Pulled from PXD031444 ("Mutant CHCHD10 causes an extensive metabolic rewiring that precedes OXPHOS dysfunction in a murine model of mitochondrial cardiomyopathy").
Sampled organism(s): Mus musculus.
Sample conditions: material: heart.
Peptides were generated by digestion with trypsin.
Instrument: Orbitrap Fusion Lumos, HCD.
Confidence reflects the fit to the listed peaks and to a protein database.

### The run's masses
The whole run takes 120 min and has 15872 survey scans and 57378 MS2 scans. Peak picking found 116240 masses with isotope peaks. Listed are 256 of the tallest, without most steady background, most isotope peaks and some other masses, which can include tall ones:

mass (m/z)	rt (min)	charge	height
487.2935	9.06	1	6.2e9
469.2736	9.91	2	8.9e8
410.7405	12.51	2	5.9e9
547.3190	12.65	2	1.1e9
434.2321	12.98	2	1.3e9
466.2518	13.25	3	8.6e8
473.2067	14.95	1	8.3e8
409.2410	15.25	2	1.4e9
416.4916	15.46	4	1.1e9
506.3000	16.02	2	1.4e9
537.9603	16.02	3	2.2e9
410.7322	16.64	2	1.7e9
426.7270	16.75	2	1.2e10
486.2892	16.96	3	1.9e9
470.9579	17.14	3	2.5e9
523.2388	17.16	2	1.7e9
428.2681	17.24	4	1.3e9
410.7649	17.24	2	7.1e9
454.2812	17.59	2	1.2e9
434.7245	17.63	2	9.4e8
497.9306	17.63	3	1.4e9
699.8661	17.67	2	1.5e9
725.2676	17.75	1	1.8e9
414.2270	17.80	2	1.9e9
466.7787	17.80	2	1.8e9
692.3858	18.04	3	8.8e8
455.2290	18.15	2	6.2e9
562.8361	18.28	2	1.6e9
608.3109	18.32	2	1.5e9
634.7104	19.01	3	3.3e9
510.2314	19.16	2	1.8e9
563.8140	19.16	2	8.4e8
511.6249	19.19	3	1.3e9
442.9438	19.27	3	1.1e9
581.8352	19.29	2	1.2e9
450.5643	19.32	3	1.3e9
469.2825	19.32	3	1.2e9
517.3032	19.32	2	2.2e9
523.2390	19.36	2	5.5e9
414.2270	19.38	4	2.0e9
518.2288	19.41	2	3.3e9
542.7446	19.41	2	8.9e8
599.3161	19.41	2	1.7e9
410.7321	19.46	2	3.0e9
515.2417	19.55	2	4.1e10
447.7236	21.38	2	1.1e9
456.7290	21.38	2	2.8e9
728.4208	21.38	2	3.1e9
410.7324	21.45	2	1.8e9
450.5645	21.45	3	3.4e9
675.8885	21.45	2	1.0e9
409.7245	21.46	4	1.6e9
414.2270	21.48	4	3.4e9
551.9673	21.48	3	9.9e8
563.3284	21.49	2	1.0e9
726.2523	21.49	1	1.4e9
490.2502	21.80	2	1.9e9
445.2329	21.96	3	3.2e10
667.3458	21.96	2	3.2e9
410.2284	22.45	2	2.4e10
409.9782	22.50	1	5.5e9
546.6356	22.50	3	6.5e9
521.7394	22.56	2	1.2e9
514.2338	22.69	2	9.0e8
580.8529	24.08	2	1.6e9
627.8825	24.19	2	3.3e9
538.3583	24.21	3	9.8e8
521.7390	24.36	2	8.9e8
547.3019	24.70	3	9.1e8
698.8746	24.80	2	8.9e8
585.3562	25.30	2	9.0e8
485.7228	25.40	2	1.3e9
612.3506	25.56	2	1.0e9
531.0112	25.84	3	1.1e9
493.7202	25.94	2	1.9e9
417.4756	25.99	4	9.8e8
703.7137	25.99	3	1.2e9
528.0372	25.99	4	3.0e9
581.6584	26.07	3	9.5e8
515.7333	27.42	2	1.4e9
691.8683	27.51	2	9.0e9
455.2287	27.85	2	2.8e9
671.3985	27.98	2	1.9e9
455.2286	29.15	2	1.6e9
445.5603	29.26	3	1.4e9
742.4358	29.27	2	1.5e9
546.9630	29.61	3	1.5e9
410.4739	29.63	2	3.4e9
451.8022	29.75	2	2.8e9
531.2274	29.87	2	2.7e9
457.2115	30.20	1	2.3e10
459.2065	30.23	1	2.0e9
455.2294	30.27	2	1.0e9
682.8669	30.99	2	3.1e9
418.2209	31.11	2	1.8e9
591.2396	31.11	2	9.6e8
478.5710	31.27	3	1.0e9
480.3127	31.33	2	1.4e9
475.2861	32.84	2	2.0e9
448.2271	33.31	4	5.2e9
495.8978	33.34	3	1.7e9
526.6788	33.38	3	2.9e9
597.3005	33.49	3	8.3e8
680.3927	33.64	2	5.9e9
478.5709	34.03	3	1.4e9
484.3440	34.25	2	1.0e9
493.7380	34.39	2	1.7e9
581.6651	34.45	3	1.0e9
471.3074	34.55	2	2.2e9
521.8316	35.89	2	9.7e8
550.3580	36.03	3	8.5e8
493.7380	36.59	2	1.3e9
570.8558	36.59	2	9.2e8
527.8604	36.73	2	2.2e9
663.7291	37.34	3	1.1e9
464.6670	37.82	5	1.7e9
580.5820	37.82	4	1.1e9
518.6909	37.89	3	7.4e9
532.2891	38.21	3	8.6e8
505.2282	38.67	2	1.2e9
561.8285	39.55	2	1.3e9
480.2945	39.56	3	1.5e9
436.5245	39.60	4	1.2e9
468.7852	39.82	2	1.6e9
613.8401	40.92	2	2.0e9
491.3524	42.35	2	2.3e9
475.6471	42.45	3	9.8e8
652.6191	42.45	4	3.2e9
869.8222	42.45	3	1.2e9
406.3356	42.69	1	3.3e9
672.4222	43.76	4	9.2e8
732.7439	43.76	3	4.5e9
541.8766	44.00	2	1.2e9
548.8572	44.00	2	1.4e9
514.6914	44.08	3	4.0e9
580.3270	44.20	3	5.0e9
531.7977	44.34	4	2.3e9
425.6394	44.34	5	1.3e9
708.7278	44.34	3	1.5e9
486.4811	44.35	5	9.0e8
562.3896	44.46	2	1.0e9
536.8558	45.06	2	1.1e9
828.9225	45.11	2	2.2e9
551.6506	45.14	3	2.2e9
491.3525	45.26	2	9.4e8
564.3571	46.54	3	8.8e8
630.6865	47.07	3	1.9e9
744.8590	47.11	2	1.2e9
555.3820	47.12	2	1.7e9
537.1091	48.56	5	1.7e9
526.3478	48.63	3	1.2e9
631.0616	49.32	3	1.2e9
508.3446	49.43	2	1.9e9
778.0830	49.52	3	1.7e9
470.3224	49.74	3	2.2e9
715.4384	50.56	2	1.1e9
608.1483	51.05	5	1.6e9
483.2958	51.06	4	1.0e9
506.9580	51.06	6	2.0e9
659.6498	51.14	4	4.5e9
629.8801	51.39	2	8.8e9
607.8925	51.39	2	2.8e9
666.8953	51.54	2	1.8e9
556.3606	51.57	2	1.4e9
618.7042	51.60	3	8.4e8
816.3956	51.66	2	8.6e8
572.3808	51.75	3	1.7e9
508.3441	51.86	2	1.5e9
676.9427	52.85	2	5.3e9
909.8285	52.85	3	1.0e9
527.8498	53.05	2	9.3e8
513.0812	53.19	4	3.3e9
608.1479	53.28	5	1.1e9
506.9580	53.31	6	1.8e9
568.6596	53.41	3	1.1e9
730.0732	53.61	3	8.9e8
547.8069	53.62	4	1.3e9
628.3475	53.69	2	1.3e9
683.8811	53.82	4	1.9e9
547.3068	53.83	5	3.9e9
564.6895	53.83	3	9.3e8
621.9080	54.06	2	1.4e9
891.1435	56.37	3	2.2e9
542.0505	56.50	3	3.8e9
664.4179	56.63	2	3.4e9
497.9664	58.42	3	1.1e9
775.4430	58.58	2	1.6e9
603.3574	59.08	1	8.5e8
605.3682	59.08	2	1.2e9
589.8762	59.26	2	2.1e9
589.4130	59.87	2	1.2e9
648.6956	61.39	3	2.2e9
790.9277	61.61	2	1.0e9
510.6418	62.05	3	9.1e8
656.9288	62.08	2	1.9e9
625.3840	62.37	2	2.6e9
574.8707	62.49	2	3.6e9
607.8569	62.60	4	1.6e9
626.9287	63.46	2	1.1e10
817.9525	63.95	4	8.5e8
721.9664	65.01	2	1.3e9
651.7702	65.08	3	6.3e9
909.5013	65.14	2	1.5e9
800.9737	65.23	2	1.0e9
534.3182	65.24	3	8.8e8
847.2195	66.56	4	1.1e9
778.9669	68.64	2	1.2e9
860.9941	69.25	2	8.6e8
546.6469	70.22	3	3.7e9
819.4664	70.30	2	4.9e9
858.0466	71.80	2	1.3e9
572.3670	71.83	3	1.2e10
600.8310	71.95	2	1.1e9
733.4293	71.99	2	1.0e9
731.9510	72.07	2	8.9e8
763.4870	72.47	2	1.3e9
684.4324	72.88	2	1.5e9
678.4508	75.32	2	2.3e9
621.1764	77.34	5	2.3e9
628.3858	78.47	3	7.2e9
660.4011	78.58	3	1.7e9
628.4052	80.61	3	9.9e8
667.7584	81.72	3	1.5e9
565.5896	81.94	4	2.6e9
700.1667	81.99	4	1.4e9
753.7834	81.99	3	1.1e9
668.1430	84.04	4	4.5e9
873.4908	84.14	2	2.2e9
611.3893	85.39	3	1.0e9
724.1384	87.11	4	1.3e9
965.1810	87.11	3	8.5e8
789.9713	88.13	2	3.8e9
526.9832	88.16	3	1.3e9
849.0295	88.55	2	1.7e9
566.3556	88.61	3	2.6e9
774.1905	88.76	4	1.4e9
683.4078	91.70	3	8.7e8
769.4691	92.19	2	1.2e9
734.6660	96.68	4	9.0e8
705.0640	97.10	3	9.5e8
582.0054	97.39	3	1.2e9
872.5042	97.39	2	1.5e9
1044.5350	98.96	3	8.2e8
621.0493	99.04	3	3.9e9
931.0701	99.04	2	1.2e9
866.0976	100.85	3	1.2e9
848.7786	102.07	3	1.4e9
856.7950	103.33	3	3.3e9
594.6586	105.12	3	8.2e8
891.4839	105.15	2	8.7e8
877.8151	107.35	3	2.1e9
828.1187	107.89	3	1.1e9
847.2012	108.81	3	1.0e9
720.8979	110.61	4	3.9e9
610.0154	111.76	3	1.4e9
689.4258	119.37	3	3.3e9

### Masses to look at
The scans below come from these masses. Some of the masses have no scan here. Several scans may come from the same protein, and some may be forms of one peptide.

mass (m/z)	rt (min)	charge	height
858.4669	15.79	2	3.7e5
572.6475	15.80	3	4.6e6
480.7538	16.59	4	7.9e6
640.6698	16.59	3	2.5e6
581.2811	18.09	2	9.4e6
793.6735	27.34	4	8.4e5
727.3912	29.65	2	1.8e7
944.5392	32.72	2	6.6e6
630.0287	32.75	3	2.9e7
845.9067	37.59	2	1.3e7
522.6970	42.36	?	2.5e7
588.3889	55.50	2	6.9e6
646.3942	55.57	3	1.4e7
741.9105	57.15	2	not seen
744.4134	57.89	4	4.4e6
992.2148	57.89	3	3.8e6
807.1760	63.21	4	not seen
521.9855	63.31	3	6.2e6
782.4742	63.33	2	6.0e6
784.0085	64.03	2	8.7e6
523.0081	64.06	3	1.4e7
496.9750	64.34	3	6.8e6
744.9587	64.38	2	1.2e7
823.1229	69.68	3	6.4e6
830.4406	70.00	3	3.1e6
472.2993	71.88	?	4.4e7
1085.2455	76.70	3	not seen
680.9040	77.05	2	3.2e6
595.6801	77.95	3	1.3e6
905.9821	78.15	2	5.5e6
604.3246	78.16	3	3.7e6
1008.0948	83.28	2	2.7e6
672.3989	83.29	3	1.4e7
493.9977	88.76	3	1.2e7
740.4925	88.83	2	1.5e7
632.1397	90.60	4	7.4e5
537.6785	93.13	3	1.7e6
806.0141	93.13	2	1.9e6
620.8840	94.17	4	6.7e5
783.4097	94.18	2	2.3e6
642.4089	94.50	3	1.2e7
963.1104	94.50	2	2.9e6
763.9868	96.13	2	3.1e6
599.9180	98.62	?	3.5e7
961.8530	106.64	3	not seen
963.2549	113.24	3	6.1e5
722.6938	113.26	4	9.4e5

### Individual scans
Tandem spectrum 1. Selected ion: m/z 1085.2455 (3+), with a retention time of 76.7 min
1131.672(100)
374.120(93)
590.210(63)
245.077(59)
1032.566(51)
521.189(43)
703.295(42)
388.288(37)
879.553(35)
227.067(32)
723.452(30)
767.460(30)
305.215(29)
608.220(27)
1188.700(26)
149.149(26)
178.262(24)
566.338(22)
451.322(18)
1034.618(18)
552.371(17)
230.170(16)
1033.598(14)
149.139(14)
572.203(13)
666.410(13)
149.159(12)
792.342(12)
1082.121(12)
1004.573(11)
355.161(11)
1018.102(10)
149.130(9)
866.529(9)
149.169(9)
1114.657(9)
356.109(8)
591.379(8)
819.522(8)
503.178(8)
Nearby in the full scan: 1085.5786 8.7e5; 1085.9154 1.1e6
Peptide call: (+42.01)-SDEFSLADALPEQSSAK(+304.21)PPAVTNTK(+304.21) (secure)
Ions assigned: 1131.672 [y8], 374.120 [b3], 590.210 [b5-H2O], 245.077 [b2], 521.189 [b4], 703.295 [b6-H2O], 227.067 [b2-H2O], 767.460 [y4], 305.215 [whole tag], 608.220 [b5], 566.338 [y8 2+], 451.322 [y1], 1034.618 [y7], 552.371 [y2], 1033.598 [y14 2+], 666.410 [y3], 792.342 [b7], 1082.121 [y15 2+], 355.161 [int. PEQ], 866.529 [y5], 356.109 [b3-H2O], 591.379 [int. SAK(+304.21)], 503.178 [b4-H2O]

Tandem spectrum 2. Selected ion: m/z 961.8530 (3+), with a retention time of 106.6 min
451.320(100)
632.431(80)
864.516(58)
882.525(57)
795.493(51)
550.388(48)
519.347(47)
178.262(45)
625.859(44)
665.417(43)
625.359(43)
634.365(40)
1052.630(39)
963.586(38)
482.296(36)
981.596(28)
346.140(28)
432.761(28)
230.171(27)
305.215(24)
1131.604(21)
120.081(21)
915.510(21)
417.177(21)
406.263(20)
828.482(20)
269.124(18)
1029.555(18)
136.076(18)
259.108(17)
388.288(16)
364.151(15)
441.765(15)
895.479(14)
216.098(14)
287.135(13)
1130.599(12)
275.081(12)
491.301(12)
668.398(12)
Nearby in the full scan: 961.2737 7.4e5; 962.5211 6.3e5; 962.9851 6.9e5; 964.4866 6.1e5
Peptide call: (+304.21)-TILYSVANTLVNC(+57.02)TNSYDVK(+304.21) (secure)
Ions assigned: 451.320 [y1], 632.431 [b3], 864.516 [b5-H2O], 882.525 [b5], 795.493 [b4], 550.388 [y2], 519.347 [b2], 665.417 [y3], 1052.630 [b7], 963.586 [b6-H2O], 981.596 [b6], 305.215 [whole tag], 915.510 [y5], 406.263 [b1], 828.482 [y4], 269.124 [int. ANT-H2O], 1029.555 [y6], 136.076 [imm(Y)], 216.098 [int. NT], 287.135 [int. ANT], 1130.599 [y7], 275.081 [int. NC(+57.02)]

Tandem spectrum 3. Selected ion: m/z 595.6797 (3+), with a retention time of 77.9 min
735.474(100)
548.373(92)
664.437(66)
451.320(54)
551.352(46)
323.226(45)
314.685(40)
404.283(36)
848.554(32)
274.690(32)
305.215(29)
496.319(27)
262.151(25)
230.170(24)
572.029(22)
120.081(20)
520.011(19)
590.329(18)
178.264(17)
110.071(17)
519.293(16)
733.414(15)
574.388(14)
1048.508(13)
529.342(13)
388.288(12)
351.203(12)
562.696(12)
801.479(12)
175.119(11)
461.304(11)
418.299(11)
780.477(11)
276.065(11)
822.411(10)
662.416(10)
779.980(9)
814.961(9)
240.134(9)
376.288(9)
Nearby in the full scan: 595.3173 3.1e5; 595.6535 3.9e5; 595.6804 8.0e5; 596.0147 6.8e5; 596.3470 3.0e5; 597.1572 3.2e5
Peptide call: (+304.21)-VFLALC(+57.02)DNPK(+304.21) (secure)
Ions assigned: 735.474 [b4], 548.373 [y2], 664.437 [b3], 451.320 [y1], 551.352 [b2], 404.283 [b1], 848.554 [b5], 274.690 [y2 2+], 305.215 [whole tag], 120.081 [imm(F)], 276.065 [int. C(+57.02)D], 662.416 [y3], 376.288 [a1]

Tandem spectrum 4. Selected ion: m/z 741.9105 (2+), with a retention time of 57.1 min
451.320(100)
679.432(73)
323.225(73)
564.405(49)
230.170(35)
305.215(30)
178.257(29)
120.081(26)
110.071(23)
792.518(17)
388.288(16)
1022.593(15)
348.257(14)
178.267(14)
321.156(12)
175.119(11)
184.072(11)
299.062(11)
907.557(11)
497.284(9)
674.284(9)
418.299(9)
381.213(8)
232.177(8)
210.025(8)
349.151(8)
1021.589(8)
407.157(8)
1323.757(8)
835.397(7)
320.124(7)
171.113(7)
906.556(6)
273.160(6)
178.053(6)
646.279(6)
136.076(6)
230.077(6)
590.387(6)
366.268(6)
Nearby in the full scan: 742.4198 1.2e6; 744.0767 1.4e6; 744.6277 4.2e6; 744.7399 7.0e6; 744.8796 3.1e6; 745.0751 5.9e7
Peptide call: IGSGFDNIDIK(+304.21) (secure)
Ions assigned: 451.320 [y1], 679.432 [y3], 564.405 [y2], 305.215 [whole tag], 120.081 [imm(F)], 792.518 [y4], 674.284 [b7-NH3], 349.151 [int. GSGF], 1021.589 [y6], 407.157 [int. SGFD], 320.124 [int. GFD], 171.113 [b2], 906.556 [y5], 230.077 [int. DN]

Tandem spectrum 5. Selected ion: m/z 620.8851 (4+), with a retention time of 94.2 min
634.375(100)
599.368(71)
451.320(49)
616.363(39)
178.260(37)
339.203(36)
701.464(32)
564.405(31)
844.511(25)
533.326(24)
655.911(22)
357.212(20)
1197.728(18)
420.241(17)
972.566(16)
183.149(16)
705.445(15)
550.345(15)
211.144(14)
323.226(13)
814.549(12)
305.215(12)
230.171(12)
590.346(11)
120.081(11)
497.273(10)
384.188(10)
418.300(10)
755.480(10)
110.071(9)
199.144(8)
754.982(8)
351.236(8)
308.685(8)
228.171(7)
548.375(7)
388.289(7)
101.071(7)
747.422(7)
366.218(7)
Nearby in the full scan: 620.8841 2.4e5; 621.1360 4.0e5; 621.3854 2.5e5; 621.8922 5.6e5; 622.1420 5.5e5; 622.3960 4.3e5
Peptide call: (+304.21)-DITPLQVVLPNTALHLK(+304.21) (secure)
Ions assigned: 634.375 [b3], 599.368 [y8 2+], 451.320 [y1], 616.363 [b3-H2O], 339.203 [int. PLQ], 701.464 [y3], 564.405 [y2], 844.511 [b5], 533.326 [b2], 655.911 [y9 2+], 1197.728 [y8], 420.241 [b1], 972.566 [b6], 183.149 [int. PL-CO], 705.445 [y10 2+], 211.144 [int. PL], 814.549 [y4], 305.215 [whole tag], 497.273 [int. PNTAL], 384.188 [int. PNTA], 755.480 [y11 2+ M+1], 110.071 [imm(H)], 199.144 [int. VV], 754.982 [y11 2+], 351.236 [y3 2+], 101.071 [imm(Q)]

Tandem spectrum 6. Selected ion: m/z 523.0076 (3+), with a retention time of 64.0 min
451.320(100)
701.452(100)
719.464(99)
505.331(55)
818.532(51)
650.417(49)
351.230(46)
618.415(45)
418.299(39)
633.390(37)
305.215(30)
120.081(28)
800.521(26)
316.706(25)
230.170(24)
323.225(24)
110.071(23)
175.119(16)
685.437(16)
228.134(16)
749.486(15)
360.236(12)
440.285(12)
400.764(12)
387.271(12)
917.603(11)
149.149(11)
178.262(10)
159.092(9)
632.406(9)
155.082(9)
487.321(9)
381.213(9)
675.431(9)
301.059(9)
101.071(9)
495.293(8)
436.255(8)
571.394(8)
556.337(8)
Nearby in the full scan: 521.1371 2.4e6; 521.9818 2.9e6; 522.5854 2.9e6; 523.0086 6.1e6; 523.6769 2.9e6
Peptide call: (+304.21)-LSITVVQAK(+304.21) (secure)
Ions assigned: 451.320 [y1], 701.452 [b4-H2O], 719.464 [b4], 505.331 [b2], 818.532 [b5], 650.417 [y3], 618.415 [b3], 418.299 [b1], 633.390 [y3-NH3], 305.215 [whole tag], 800.521 [b5-H2O], 228.134 [int. VQ], 749.486 [y4], 917.603 [b6], 632.406 [y3-H2O], 487.321 [b2-H2O], 101.071 [imm(Q)]

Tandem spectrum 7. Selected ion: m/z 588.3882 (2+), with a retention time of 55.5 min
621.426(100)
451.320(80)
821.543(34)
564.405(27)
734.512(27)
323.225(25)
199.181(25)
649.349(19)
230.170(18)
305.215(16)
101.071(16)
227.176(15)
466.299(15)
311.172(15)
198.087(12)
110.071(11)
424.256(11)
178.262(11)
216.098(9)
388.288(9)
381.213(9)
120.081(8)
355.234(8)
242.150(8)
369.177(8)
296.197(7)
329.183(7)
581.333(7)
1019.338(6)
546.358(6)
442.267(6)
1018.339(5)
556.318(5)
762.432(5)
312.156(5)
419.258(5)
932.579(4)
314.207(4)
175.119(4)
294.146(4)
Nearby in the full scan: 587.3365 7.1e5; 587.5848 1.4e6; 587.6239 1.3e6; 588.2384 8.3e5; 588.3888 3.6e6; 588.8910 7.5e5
Peptide call: LLQSLGLK(+304.21) (secure)
Ions assigned: 621.426 [y3], 451.320 [y1], 821.543 [y5], 564.405 [y2], 734.512 [y4], 199.181 [a2], 305.215 [whole tag], 101.071 [imm(Q)], 227.176 [b2], 466.299 [y6-H2O 2+], 311.172 [int. LQS-H2O], 198.087 [int. QS-H2O], 424.256 [b4-H2O], 216.098 [int. QS], 355.234 [b3], 242.150 [int. LQ], 329.183 [int. LQS], 442.267 [b4], 932.579 [y6-NH3]

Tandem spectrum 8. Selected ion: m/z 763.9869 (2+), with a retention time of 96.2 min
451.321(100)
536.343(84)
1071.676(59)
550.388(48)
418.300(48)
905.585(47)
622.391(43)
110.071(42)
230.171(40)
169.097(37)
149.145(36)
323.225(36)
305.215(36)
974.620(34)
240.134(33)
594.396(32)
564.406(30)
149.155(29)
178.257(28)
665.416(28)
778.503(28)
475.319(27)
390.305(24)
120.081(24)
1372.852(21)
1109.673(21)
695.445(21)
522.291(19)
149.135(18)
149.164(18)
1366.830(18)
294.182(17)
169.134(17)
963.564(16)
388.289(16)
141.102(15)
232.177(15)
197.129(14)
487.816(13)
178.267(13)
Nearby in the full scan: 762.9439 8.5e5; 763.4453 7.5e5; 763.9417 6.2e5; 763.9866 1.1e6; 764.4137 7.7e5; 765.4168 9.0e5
Peptide call: (+304.21)-IGFPLMIK(+304.21) (secure)
Ions assigned: 451.321 [y1], 418.300 [b1], 905.585 [y5], 622.391 [b3], 305.215 [whole tag], 594.396 [a3], 564.406 [y2], 475.319 [b2], 390.305 [a1], 120.081 [imm(F)], 1109.673 [y7], 695.445 [y3], 963.564 [b6]

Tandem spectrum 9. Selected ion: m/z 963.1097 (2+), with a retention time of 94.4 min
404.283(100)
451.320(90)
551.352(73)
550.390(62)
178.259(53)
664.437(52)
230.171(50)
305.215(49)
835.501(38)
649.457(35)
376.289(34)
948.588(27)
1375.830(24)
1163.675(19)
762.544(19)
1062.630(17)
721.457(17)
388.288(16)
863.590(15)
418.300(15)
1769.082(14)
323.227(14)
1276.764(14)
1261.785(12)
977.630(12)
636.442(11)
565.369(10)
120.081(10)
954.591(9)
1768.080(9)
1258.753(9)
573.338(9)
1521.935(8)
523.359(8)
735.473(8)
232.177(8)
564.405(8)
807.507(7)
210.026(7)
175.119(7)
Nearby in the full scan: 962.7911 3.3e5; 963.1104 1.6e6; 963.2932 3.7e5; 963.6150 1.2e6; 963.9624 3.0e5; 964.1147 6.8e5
Peptide call: (+304.21)-VFIGNLNTLVVK(+304.21) (secure)
Ions assigned: 404.283 [b1], 451.320 [y1], 551.352 [b2], 550.390 [y2], 664.437 [b3], 305.215 [whole tag], 835.501 [b5], 649.457 [y3], 376.289 [a1], 948.588 [b6], 1375.830 [b10], 1163.675 [b8], 762.544 [y4], 1062.630 [b7], 721.457 [b4], 863.590 [y5], 1276.764 [b9], 1261.785 [y9], 977.630 [y6], 636.442 [a3], 120.081 [imm(F)], 954.591 [prec-NH3 2+], 1258.753 [b9-H2O], 1521.935 [y11], 523.359 [a2], 807.507 [a5]

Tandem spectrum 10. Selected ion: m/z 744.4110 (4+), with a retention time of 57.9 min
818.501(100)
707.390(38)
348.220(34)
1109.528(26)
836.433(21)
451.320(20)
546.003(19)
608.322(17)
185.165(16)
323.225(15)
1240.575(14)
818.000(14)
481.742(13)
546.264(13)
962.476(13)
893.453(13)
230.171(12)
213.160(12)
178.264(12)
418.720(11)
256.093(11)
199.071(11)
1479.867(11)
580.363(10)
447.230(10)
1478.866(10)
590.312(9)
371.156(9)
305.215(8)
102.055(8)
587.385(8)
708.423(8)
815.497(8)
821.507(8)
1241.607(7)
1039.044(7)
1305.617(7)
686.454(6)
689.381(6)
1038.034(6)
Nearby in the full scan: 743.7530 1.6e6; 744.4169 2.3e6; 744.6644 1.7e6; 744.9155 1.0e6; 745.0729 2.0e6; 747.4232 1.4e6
Peptide call: (+304.21)-DTSVEGSEMVPGK(+304.21)VELQEK(+304.21) (secure)
Ions assigned: 818.501 [y9 2+], 707.390 [b4], 1109.528 [b8], 836.433 [b5], 451.320 [y1], 546.003 [y9 3+], 608.322 [b3], 1240.575 [b9], 962.476 [b7-H2O], 893.453 [b6], 580.363 [y2], 590.312 [b3-H2O], 305.215 [whole tag], 102.055 [imm(E)], 587.385 [int. PGK(+304.21)], 708.423 [y3], 815.497 [int. PGK(+304.21)VE], 821.507 [y4], 686.454 [int. VPGK(+304.21)], 689.381 [b4-H2O]

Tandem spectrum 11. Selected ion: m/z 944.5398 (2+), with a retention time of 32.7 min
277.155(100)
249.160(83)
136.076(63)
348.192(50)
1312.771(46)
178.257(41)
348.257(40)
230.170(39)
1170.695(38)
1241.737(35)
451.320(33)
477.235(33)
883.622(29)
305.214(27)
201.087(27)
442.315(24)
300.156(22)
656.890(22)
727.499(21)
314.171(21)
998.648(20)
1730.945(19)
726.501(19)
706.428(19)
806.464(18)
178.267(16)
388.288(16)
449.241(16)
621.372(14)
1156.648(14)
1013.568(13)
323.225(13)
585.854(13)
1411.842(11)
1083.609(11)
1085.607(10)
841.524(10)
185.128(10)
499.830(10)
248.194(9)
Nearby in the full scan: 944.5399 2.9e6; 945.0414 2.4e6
Peptide call: YLAEVAAGDDK(+304.21)K(+304.21) (secure)
Ions assigned: 277.155 [b2], 249.160 [a2], 136.076 [imm(Y)], 348.192 [b3], 1312.771 [y7], 1170.695 [y5], 1241.737 [y6], 451.320 [y1], 477.235 [b4], 883.622 [y2], 305.214 [whole tag], 201.087 [int. AE], 300.156 [int. AEV], 656.890 [y7 2+], 314.171 [int. LAE], 998.648 [y3], 706.428 [y8 2+], 806.464 [y10 2+], 449.241 [a4], 621.372 [y6 2+], 1411.842 [y8], 185.128 [int. LA]

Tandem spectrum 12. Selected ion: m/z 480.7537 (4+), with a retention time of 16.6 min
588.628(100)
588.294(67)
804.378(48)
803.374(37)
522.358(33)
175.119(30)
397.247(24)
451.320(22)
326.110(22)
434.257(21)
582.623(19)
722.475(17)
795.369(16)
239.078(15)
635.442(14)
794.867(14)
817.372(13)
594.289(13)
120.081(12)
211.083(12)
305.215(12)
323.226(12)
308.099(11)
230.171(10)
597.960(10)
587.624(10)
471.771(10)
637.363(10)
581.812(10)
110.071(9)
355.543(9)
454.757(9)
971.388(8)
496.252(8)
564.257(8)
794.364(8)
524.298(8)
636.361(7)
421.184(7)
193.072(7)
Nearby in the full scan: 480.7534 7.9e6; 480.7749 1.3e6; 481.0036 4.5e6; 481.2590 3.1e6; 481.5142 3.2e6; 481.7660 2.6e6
Peptide call: (+304.21)-EC(+57.02)FDRDGK(+304.21)ER (secure)
Ions assigned: 175.119 [y1], 397.247 [y4 2+], 434.257 [b1], 594.289 [b2], 120.081 [imm(F)], 305.215 [whole tag], 581.812 [y7-NH3 2+], 355.543 [y6 3+], 454.757 [y5 2+], 496.252 [y9 3+], 564.257 [b6 2+], 524.298 [y6-NH3 2+]

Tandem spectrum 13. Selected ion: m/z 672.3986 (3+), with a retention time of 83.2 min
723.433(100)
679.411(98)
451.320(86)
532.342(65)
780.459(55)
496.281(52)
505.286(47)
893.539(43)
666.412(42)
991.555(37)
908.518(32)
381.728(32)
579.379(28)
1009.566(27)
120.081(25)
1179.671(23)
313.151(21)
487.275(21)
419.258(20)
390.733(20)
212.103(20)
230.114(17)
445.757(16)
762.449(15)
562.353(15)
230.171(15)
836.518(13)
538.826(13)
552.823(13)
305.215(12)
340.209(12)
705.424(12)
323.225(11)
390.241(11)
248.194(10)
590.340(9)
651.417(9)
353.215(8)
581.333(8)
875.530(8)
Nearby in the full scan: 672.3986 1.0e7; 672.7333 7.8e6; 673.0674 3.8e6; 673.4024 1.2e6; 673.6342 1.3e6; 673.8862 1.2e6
Peptide call: (+304.21)-NLFTQTLGLGSQK(+304.21) (secure)
Ions assigned: 723.433 [y4], 679.411 [b3], 451.320 [y1], 532.342 [b2], 780.459 [b4], 893.539 [y6], 666.412 [y3], 991.555 [b6-H2O], 908.518 [b5], 579.379 [y2], 1009.566 [b6], 120.081 [imm(F)], 1179.671 [b8], 419.258 [b1], 212.103 [int. TQ-H2O], 230.114 [int. TQ], 762.449 [b4-H2O], 562.353 [y2-NH3], 836.518 [y5], 305.215 [whole tag], 705.424 [y4-H2O], 651.417 [a3], 353.215 [y4-H2O 2+], 875.530 [y6-H2O]

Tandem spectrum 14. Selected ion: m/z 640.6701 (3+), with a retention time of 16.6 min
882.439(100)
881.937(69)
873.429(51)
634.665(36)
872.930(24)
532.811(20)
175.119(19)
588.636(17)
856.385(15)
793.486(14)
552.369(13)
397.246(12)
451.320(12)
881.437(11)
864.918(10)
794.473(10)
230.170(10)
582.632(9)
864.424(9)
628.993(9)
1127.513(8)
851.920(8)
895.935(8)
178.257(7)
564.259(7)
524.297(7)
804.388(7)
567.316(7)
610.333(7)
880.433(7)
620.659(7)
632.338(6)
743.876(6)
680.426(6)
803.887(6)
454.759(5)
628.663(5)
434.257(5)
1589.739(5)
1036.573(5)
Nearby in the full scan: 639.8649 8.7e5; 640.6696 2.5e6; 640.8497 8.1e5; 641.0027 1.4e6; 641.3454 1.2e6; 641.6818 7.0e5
The same neutral mass as scan 12, in a different charge state and at about the same time. Recurring here: that scan's b1, b6 2+, y1, y4 2+ and y5 2+.
Peptide call: (+304.21)-EC(+57.02)FDRDGK(+304.21)ER (secure)
Ions assigned: 634.665 [prec-H2O 3+], 532.811 [y6 2+], 175.119 [y1], 856.385 [b4], 793.486 [y4], 397.246 [y4 2+], 1127.513 [b6], 564.259 [b6 2+], 524.297 [y6-NH3 2+], 743.876 [y9 2+], 454.759 [y5 2+], 434.257 [b1]

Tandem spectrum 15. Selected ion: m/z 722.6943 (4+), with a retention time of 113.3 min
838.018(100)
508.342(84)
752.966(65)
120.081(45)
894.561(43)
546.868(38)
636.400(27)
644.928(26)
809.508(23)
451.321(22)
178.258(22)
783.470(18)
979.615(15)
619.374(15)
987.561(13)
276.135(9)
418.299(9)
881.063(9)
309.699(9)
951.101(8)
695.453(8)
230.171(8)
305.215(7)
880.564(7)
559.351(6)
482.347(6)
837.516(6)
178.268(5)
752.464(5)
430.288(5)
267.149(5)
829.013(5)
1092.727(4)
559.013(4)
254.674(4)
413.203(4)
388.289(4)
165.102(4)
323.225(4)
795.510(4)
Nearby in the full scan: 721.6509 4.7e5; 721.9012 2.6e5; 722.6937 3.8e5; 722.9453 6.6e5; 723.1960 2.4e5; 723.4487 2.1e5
Peptide call: (+304.21)-ILK(+304.21)EPVTDIGLLGFFQGK(+304.21) (secure)
Ions assigned: 838.018 [b10 2+], 508.342 [y2], 752.966 [b8 2+], 120.081 [imm(F)], 894.561 [b11 2+], 546.868 [b4 2+], 636.400 [y3], 644.928 [b6 2+], 809.508 [b9 2+], 451.321 [y1], 783.470 [y4], 979.615 [b13 2+], 619.374 [y3-NH3], 987.561 [y6], 276.135 [int. FQ], 418.299 [b1], 951.101 [b12 2+], 695.453 [b7 2+], 305.215 [whole tag], 482.347 [b3 2+], 829.013 [b10-H2O 2+], 1092.727 [b4], 254.674 [y2 2+], 413.203 [int. PVTD]

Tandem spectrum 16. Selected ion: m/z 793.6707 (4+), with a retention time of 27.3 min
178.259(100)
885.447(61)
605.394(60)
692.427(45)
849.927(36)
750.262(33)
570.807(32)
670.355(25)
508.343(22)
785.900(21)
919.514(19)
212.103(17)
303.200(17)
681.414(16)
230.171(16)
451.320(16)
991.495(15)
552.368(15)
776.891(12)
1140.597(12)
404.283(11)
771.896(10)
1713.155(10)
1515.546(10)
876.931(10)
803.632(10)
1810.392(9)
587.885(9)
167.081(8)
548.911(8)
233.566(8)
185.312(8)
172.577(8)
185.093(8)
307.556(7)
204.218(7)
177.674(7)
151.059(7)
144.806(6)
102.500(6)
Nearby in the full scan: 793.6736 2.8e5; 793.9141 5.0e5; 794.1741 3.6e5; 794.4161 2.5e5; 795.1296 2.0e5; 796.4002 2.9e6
Peptide call: (+304.21)-REHANIDAQSGSQAPNPSTTISPGK(+304.21) (probable)
Ions assigned: 885.447 [b14 2+], 605.394 [y3], 692.427 [y4], 849.927 [b13 2+], 570.807 [b7 2+], 670.355 [b9 2+], 508.343 [y2], 785.900 [b12 2+], 212.103 [int. PN], 303.200 [y3 2+], 451.320 [y1], 776.891 [b12-H2O 2+], 1140.597 [b7], 876.931 [b14-NH3 2+], 167.081 [int. PS-H2O], 185.093 [int. PS]

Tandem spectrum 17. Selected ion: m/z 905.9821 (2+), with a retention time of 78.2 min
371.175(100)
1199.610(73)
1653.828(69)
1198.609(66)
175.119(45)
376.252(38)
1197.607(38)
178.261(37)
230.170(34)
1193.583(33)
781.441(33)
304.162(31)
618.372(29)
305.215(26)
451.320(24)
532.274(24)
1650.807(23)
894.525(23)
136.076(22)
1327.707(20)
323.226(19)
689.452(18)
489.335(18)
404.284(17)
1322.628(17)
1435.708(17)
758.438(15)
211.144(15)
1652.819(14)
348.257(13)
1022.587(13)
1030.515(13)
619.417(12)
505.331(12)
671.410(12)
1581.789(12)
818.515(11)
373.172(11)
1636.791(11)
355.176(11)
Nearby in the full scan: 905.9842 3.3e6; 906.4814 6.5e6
Peptide call: (+304.21)-ALEYLQQEVEER (secure)
Ions assigned: 175.119 [y1], 376.252 [b1], 1193.583 [y9], 781.441 [b4], 304.162 [y2], 618.372 [b3], 305.215 [whole tag], 532.274 [y4], 894.525 [b5], 136.076 [imm(Y)], 489.335 [b2], 1322.628 [y10], 1435.708 [y11], 348.257 [a1], 1022.587 [b6], 1030.515 [y8]

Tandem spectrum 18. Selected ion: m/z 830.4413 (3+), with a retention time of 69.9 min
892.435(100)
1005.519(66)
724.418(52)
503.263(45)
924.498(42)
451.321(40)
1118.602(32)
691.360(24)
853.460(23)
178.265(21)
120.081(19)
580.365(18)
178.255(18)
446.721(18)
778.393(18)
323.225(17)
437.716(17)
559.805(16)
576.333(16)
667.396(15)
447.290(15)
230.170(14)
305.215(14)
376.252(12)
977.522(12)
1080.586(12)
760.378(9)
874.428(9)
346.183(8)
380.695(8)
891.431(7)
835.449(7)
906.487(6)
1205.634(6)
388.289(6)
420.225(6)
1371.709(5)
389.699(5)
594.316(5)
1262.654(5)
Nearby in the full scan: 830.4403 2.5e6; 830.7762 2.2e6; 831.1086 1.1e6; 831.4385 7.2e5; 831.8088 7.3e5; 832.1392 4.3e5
Peptide call: (+304.21)-AAEDSNLISGFGVAEGSEK(+304.21) (secure)
Ions assigned: 892.435 [b6], 1005.519 [b7], 724.418 [y4], 924.498 [y6], 451.321 [y1], 1118.602 [b8], 691.360 [b4], 853.460 [y5], 120.081 [imm(F)], 580.365 [y2], 778.393 [b5], 576.333 [b3], 667.396 [y3], 447.290 [b2], 305.215 [whole tag], 376.252 [b1], 977.522 [a7], 1080.586 [y8], 760.378 [b5-H2O], 874.428 [b6-H2O], 835.449 [y5-H2O], 906.487 [y6-H2O], 1205.634 [b9], 1371.709 [y11], 1262.654 [b10]

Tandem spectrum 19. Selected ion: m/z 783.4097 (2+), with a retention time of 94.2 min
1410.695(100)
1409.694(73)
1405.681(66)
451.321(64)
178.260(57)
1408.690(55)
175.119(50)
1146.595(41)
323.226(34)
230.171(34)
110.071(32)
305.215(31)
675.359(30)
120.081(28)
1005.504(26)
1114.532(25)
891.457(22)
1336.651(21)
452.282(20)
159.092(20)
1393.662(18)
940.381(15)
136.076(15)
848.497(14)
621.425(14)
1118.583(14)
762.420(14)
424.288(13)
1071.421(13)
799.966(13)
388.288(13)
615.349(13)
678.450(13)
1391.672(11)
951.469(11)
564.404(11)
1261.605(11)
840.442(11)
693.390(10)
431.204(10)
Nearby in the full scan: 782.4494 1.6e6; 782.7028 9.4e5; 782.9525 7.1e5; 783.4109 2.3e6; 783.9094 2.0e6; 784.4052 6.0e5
Peptide call: (+304.21)-FYFENLWSR (secure)
Ions assigned: 175.119 [y1], 305.215 [whole tag], 675.359 [y5], 120.081 [imm(F)], 1005.504 [b5], 1114.532 [y8], 891.457 [b4], 452.282 [b1], 159.092 [imm(W)], 136.076 [imm(Y)], 1118.583 [b6], 762.420 [b3], 424.288 [a1], 615.349 [b2], 951.469 [y7], 431.204 [y3-NH3]

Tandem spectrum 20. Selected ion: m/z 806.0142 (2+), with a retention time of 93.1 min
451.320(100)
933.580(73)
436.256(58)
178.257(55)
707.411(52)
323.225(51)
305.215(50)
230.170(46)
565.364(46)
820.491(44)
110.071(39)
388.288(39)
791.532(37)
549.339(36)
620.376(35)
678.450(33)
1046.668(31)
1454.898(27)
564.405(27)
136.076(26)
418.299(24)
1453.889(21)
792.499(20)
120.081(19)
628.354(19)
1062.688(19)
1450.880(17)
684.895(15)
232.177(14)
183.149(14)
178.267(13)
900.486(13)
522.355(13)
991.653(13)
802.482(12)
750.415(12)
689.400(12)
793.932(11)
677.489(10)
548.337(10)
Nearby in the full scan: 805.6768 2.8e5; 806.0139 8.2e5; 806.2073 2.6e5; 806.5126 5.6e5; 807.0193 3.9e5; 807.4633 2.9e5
Peptide call: (+304.21)-MLASILINK(+304.21) (secure)
Ions assigned: 451.320 [y1], 933.580 [b6], 436.256 [b1], 707.411 [b4], 305.215 [whole tag], 565.364 [y2], 820.491 [b5], 791.532 [y4], 549.339 [b2], 620.376 [b3], 678.450 [y3], 1046.668 [b7], 792.499 [a5], 1062.688 [y7], 991.653 [y6], 802.482 [b5-H2O], 689.400 [b4-H2O], 548.337 [y2-NH3]

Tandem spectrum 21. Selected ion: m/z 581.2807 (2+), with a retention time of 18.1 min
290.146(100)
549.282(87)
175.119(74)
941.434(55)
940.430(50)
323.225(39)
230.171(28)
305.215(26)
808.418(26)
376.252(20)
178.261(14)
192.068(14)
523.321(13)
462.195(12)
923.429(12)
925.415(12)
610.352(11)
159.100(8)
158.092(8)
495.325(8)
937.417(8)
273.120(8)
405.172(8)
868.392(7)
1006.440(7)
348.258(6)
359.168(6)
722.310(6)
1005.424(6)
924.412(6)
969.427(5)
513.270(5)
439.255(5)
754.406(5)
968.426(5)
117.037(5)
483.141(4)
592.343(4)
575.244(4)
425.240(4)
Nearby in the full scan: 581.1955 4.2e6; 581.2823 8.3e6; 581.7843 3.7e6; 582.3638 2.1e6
Peptide call: (+304.21)-AFSM(+15.99)DDR (secure)
Ions assigned: 290.146 [y2], 549.282 [prec-CH4SO 2+], 175.119 [y1], 305.215 [whole tag], 808.418 [b5-CH4SO], 376.252 [b1], 523.321 [b2], 610.352 [b3], 158.092 [y1-NH3], 495.325 [a2], 273.120 [y2-NH3], 405.172 [y3], 348.258 [a1], 722.310 [y6-CH4SO], 969.427 [b6-H2O], 592.343 [b3-H2O], 575.244 [y5-CH4SO]

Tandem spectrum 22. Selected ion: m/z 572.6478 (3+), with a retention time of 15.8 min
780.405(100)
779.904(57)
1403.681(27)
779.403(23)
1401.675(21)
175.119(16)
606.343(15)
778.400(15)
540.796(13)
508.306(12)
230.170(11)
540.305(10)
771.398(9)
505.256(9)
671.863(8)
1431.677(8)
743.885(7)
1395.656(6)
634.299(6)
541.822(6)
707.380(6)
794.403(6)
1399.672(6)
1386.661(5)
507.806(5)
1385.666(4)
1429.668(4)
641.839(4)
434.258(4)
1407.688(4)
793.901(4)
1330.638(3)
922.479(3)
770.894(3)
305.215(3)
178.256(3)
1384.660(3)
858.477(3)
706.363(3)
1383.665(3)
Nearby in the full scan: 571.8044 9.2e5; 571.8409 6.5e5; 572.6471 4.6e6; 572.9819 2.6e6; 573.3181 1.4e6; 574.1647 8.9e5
Peptide call: (+304.21)-EK(+304.21)SEEMAQR (secure)
Ions assigned: 175.119 [y1], 606.343 [b5 2+], 505.256 [y4], 671.863 [b6 2+], 634.299 [y5], 541.822 [b4 2+], 707.380 [b7 2+], 641.839 [y8 2+], 434.258 [b1], 305.215 [whole tag]

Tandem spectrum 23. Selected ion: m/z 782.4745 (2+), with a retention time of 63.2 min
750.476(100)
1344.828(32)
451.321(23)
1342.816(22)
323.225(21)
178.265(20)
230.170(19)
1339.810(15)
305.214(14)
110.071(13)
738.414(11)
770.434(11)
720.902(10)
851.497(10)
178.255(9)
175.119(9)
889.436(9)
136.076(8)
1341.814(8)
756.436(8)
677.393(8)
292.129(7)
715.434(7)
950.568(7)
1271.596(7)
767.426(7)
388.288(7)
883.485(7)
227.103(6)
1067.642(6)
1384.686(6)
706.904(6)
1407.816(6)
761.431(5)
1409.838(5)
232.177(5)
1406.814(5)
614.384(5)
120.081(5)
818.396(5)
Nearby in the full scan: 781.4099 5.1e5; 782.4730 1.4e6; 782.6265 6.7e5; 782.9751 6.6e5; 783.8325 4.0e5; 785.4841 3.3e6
Peptide call: (+304.21)-GTFQIVYK(+304.21) (probable)
Ions assigned: 451.321 [y1], 305.214 [whole tag], 738.414 [b4], 851.497 [b5], 136.076 [imm(Y)], 950.568 [b6], 614.384 [y2], 120.081 [imm(F)]

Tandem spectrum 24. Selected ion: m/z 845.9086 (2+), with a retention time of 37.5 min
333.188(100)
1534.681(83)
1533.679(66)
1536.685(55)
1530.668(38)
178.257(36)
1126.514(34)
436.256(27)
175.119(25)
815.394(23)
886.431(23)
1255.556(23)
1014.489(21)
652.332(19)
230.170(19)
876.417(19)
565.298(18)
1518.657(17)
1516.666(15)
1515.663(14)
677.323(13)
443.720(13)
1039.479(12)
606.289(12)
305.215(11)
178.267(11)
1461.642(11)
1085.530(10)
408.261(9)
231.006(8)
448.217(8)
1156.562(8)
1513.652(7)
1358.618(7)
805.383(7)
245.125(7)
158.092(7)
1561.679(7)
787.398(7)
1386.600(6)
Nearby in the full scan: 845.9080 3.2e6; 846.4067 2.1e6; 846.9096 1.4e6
Peptide call: (+304.21)-MESYAQAASDASR (secure)
Ions assigned: 333.188 [y3], 1126.514 [y11], 436.256 [b1], 175.119 [y1], 815.394 [b4], 886.431 [b5], 1255.556 [y12], 1014.489 [b6], 652.332 [b3], 876.417 [y9], 565.298 [b2], 677.323 [y7], 1039.479 [y10], 606.289 [y6], 305.215 [whole tag], 1085.530 [b7], 408.261 [a1], 448.217 [y4], 1156.562 [b8], 1358.618 [b10], 805.383 [y8], 245.125 [y2-NH3], 158.092 [y1-NH3], 787.398 [a4]

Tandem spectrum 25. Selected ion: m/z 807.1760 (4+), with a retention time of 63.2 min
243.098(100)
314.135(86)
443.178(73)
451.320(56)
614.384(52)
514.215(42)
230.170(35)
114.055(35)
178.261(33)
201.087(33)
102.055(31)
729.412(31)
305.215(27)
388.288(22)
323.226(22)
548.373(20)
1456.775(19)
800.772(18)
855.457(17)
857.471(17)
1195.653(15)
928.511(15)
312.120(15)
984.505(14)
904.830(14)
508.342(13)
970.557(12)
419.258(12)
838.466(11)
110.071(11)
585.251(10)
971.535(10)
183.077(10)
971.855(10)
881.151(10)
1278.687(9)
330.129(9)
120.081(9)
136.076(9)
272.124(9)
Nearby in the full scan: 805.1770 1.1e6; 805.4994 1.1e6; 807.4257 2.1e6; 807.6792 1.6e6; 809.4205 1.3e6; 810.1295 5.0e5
Peptide call: (+42.01)-AEAEAAQLK(+304.21)EEGNRHFQLQDYK(+304.21) (secure)
Ions assigned: 243.098 [b2], 314.135 [b3], 443.178 [b4], 451.320 [y1], 614.384 [y2], 514.215 [b5], 114.055 [b1], 201.087 [int. EA], 102.055 [imm(E)], 729.412 [y3], 305.215 [whole tag], 1456.775 [y19 2+], 800.772 [y14 3+], 855.457 [y11 2+], 857.471 [y4], 928.511 [y18 3+], 312.120 [int. EAE-H2O], 984.505 [y13 2+], 904.830 [y17 3+], 970.557 [y5], 838.466 [y15 3+], 110.071 [imm(H)], 585.251 [b6], 183.077 [int. EA-H2O], 881.151 [y16 3+], 330.129 [int. EAE], 120.081 [imm(F)], 136.076 [imm(Y)], 272.124 [int. AEA]

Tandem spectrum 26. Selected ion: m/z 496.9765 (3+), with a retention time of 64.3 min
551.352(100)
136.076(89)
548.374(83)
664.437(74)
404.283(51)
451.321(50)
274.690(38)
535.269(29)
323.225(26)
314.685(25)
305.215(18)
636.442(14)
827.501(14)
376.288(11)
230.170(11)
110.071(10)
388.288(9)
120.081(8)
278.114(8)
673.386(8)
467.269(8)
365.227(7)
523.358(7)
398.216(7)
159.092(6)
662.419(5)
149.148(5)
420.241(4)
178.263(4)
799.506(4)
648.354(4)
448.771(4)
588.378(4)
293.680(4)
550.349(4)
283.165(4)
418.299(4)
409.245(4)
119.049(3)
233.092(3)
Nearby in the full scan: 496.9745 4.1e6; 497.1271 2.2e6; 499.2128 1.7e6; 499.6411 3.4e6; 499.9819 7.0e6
Peptide call: (+304.21)-VFIYNPK(+304.21) (secure)
Ions assigned: 551.352 [b2], 136.076 [imm(Y)], 548.374 [y2], 664.437 [b3], 404.283 [b1], 451.321 [y1], 274.690 [y2 2+], 305.215 [whole tag], 636.442 [a3], 827.501 [b4], 376.288 [a1], 120.081 [imm(F)], 278.114 [int. YN], 523.358 [a2], 662.419 [y3], 799.506 [a4]

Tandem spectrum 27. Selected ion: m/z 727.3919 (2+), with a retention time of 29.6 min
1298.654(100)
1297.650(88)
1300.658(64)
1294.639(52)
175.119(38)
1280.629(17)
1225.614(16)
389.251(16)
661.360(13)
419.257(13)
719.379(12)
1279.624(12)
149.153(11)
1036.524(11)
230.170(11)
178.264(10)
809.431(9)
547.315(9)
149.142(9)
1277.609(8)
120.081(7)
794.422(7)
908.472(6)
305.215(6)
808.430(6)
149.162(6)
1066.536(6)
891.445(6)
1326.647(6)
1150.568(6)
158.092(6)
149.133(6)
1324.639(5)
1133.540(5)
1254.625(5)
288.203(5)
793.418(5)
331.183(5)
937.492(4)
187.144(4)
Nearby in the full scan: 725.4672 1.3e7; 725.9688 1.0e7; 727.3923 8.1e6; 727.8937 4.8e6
Peptide call: (+304.21)-NQNFQETLR (secure)
Ions assigned: 175.119 [y1], 389.251 [y3], 661.360 [b3], 419.257 [b1], 547.315 [b2], 120.081 [imm(F)], 305.215 [whole tag], 808.430 [b4], 158.092 [y1-NH3], 288.203 [y2], 793.418 [y6]

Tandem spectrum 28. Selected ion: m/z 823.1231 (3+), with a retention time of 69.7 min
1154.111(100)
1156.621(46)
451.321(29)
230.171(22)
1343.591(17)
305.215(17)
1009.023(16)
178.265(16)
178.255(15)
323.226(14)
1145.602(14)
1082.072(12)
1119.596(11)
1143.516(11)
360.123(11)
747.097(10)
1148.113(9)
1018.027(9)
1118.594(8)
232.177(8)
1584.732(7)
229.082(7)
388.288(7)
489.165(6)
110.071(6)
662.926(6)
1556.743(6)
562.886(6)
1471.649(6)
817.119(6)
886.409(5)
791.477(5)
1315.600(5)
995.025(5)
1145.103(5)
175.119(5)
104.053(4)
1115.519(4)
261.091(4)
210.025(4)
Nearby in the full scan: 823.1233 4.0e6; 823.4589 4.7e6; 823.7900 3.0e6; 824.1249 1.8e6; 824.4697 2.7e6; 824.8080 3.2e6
Peptide call: (+42.01)-GEMEQLRQEAEQLK(+304.21)K(+304.21) (secure)
Ions assigned: 451.321 [y1], 1343.591 [b11], 305.215 [whole tag], 1009.023 [b14 2+], 1143.516 [b9], 360.123 [b3], 747.097 [y13 3+], 1584.732 [b13], 229.082 [b2], 489.165 [b4], 662.926 [y6 2+], 1556.743 [a13], 562.886 [y4 2+], 1471.649 [b12], 817.119 [prec-H2O 3+], 886.409 [b7], 791.477 [y8 2+], 1315.600 [a11], 104.053 [imm(M)], 1115.519 [a9]

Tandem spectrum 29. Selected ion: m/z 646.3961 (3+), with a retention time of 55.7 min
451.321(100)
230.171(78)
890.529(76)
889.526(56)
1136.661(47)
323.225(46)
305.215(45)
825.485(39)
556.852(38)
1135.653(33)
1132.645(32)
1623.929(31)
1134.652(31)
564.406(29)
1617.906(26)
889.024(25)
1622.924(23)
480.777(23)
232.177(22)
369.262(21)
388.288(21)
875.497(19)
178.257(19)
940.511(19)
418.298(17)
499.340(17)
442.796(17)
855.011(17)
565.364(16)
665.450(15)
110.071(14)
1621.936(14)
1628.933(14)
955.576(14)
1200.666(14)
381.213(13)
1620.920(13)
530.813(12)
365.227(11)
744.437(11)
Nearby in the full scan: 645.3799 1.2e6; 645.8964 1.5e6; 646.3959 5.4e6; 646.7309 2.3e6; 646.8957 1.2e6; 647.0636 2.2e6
Peptide call: (+304.21)-K(+304.21)FIDC(+57.02)TLK(+304.21) (secure)
Ions assigned: 451.321 [y1], 305.215 [whole tag], 825.485 [y4], 556.852 [b4 2+], 564.406 [y2], 369.262 [b1 2+], 940.511 [y5], 499.340 [b3 2+], 442.796 [b2 2+], 665.450 [y3], 1200.666 [y7]

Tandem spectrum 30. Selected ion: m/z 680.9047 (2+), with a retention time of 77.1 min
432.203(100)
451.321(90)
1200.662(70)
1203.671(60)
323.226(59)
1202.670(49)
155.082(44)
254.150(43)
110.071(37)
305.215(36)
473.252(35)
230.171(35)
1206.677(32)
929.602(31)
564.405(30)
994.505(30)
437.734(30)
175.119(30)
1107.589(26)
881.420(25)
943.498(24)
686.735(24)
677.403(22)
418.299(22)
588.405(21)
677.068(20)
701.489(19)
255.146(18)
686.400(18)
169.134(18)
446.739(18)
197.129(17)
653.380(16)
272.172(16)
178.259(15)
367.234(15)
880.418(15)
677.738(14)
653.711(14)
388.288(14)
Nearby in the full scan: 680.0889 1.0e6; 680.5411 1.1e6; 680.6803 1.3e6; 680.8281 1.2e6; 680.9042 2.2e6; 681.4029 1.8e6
Peptide call: (+304.21)-LGLLLDC(+57.02)PR (secure)
Ions assigned: 432.203 [y3], 305.215 [whole tag], 929.602 [b6], 175.119 [y1], 943.498 [y8], 418.299 [b1], 588.405 [b3], 701.489 [b4], 255.146 [y2-NH3], 272.172 [y2]

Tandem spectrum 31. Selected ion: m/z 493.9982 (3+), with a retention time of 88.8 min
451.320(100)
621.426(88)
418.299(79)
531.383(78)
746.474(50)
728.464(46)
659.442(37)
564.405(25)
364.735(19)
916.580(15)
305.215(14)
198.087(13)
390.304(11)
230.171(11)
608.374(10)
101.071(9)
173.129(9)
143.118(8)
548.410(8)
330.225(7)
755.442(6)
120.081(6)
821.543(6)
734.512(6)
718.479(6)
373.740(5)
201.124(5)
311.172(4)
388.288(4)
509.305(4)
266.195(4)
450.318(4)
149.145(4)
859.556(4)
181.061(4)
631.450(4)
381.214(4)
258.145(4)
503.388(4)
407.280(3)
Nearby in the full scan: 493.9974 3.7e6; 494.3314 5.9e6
Compared with scan 7, this peptide measures about 304.21 Da heavier. Shared peaks include that scan's y1, y2, y3, y4 and y5. Shifted by that mass: scan 7's b2 to 531.383, b3 to 659.442, b4 to 746.474.
Peptide call: (+304.21)-LLQSLGLK(+304.21) (secure)
Ions assigned: 451.320 [y1], 621.426 [y3], 418.299 [b1], 531.383 [b2], 746.474 [b4], 728.464 [b4-H2O], 659.442 [b3], 564.405 [y2], 916.580 [b6], 305.215 [whole tag], 390.304 [a1], 101.071 [imm(Q)], 173.129 [int. SL-CO], 821.543 [y5], 734.512 [y4], 718.479 [a4], 201.124 [int. SL], 859.556 [b5], 631.450 [a3], 258.145 [int. SLG], 503.388 [a2]

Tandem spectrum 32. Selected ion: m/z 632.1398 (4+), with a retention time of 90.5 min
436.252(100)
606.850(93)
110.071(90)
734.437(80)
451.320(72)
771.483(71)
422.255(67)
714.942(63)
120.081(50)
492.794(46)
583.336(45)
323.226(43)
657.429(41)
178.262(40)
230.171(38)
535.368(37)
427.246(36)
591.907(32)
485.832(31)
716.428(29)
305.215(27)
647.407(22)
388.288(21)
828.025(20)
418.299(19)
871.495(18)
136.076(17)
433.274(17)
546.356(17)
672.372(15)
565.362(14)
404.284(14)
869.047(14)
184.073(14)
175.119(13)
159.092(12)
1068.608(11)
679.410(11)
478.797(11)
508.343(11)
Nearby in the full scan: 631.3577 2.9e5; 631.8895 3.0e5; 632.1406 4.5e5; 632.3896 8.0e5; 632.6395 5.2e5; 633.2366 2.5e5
Peptide call: (+304.21)-QITSHLLDMLVSK(+304.21)K(+304.21) (secure)
Ions assigned: 436.252 [b5 2+], 606.850 [b8 2+], 110.071 [imm(H)], 734.437 [b4], 451.320 [y1], 771.483 [y8 2+], 714.942 [y7 2+], 492.794 [b6 2+], 657.429 [y6 2+], 535.368 [y4 2+], 427.246 [b5-H2O 2+], 591.907 [y5 2+], 485.832 [y3 2+], 716.428 [b4-H2O], 305.215 [whole tag], 647.407 [b3], 828.025 [y9 2+], 871.495 [b5], 433.274 [b1], 546.356 [b2], 672.372 [b9 2+]

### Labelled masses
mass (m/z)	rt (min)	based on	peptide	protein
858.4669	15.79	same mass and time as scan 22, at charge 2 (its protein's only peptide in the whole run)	(+304.21)-EK(+304.21)SEEMAQR	Nppb (rests on one peptide)
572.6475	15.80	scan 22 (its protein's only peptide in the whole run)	(+304.21)-EK(+304.21)SEEMAQR	Nppb (rests on one peptide)
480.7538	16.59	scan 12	(+304.21)-EC(+57.02)FDRDGK(+304.21)ER	Mvp
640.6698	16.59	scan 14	(+304.21)-EC(+57.02)FDRDGK(+304.21)ER	Mvp
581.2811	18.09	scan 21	(+304.21)-AFSM(+15.99)DDR	Tollip
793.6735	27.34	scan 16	(+304.21)-REHANIDAQSGSQAPNPSTTISPGK(+304.21)	Sirt2
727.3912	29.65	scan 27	(+304.21)-NQNFQETLR	Unc45b
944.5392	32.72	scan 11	YLAEVAAGDDK(+304.21)K(+304.21)	Ywhaz
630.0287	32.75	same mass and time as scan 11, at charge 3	YLAEVAAGDDK(+304.21)K(+304.21)	Ywhaz
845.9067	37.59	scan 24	(+304.21)-MESYAQAASDASR	Unc45b
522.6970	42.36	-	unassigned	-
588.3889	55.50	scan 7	LLQSLGLK(+304.21)	Mvp
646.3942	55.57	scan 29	(+304.21)-K(+304.21)FIDC(+57.02)TLK(+304.21)	Klhl41
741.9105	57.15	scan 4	IGSGFDNIDIK(+304.21)	Ctbp1
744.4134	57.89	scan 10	(+304.21)-DTSVEGSEMVPGK(+304.21)VELQEK(+304.21)	Rcc1
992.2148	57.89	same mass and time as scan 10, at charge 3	(+304.21)-DTSVEGSEMVPGK(+304.21)VELQEK(+304.21)	Rcc1
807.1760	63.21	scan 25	(+42.01)-AEAEAAQLK(+304.21)EEGNRHFQLQDYK(+304.21)	Unc45b
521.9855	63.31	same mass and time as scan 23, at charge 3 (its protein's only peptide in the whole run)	(+304.21)-GTFQIVYK(+304.21)	Thumpd1 (rests on one peptide)
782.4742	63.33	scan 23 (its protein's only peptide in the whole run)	(+304.21)-GTFQIVYK(+304.21)	Thumpd1 (rests on one peptide)
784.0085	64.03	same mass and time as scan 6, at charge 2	(+304.21)-LSITVVQAK(+304.21)	Tollip
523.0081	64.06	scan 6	(+304.21)-LSITVVQAK(+304.21)	Tollip
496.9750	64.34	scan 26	(+304.21)-VFIYNPK(+304.21)	Klhl41
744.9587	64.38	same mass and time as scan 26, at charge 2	(+304.21)-VFIYNPK(+304.21)	Klhl41
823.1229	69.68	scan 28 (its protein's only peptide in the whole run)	(+42.01)-GEMEQLRQEAEQLK(+304.21)K(+304.21)	Gnb3 (rests on one peptide)
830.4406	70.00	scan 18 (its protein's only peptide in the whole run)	(+304.21)-AAEDSNLISGFGVAEGSEK(+304.21)	Aak1 (rests on one peptide)
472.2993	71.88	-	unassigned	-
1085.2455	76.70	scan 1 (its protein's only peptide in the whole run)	(+42.01)-SDEFSLADALPEQSSAK(+304.21)PPAVTNTK(+304.21)	Mapk1ip1l (rests on one peptide)
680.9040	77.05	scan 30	(+304.21)-LGLLLDC(+57.02)PR	Klhl41
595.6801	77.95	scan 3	(+304.21)-VFLALC(+57.02)DNPK(+304.21)	Unc45b
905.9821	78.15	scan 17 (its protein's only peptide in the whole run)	(+304.21)-ALEYLQQEVEER	Sart3 (rests on one peptide)
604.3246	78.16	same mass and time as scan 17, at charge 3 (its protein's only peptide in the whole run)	(+304.21)-ALEYLQQEVEER	Sart3 (rests on one peptide)
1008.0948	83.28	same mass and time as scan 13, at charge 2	(+304.21)-NLFTQTLGLGSQK(+304.21)	Sirt2
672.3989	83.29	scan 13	(+304.21)-NLFTQTLGLGSQK(+304.21)	Sirt2
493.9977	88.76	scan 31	(+304.21)-LLQSLGLK(+304.21)	Mvp
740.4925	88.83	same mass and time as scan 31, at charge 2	(+304.21)-LLQSLGLK(+304.21)	Mvp
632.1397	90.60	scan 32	(+304.21)-QITSHLLDMLVSK(+304.21)K(+304.21)	Unc45b
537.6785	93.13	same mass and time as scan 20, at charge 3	(+304.21)-MLASILINK(+304.21)	Unc45b
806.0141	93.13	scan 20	(+304.21)-MLASILINK(+304.21)	Unc45b
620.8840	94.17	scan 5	(+304.21)-DITPLQVVLPNTALHLK(+304.21)	Mvp
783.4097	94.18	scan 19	(+304.21)-FYFENLWSR	Camk2a
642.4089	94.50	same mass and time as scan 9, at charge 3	(+304.21)-VFIGNLNTLVVK(+304.21)	Hnrnpc
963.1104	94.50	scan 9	(+304.21)-VFIGNLNTLVVK(+304.21)	Hnrnpc
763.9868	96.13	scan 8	(+304.21)-IGFPLMIK(+304.21)	Acacb
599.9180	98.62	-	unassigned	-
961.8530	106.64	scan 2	(+304.21)-TILYSVANTLVNC(+57.02)TNSYDVK(+304.21)	Unc45b
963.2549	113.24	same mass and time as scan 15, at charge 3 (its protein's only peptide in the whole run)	(+304.21)-ILK(+304.21)EPVTDIGLLGFFQGK(+304.21)	Isoc2b (rests on one peptide)
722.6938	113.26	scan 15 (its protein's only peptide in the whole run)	(+304.21)-ILK(+304.21)EPVTDIGLLGFFQGK(+304.21)	Isoc2b (rests on one peptide)

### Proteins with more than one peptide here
- Scans 2, 3, 20, 24, 25, 27 and 32: 7 peptides of Protein unc-45 homolog B (Unc45b, Q8CGY6). These scans cover residues 2-23, 56-68, 110-118, 277-290, 353-361, 570-589 and 656-665 of its 931 residues.
- Scans 5, 7, 12, 14 and 31: 3 peptides of Major vault protein (Mvp, Q9EQK5). These scans cover residues 108-124, 181-190 and 821-828 of its 861 residues.
- Scans 6 and 21: 2 peptides of Toll-interacting protein (Tollip, Q9QZ06). These scans cover residues 55-63 and 124-130 of its 274 residues.
- Scans 13 and 16: 2 peptides of NAD-dependent protein deacetylase sirtuin-2 (Sirt2, Q8VDQ8). These scans cover residues 43-55 and 347-371 of its 389 residues.
- Scans 26, 29 and 30: 3 peptides of Kelch-like protein 41 (Klhl41, A2AUC9). These scans cover residues 31-38, 141-149 and 465-471 of its 606 residues.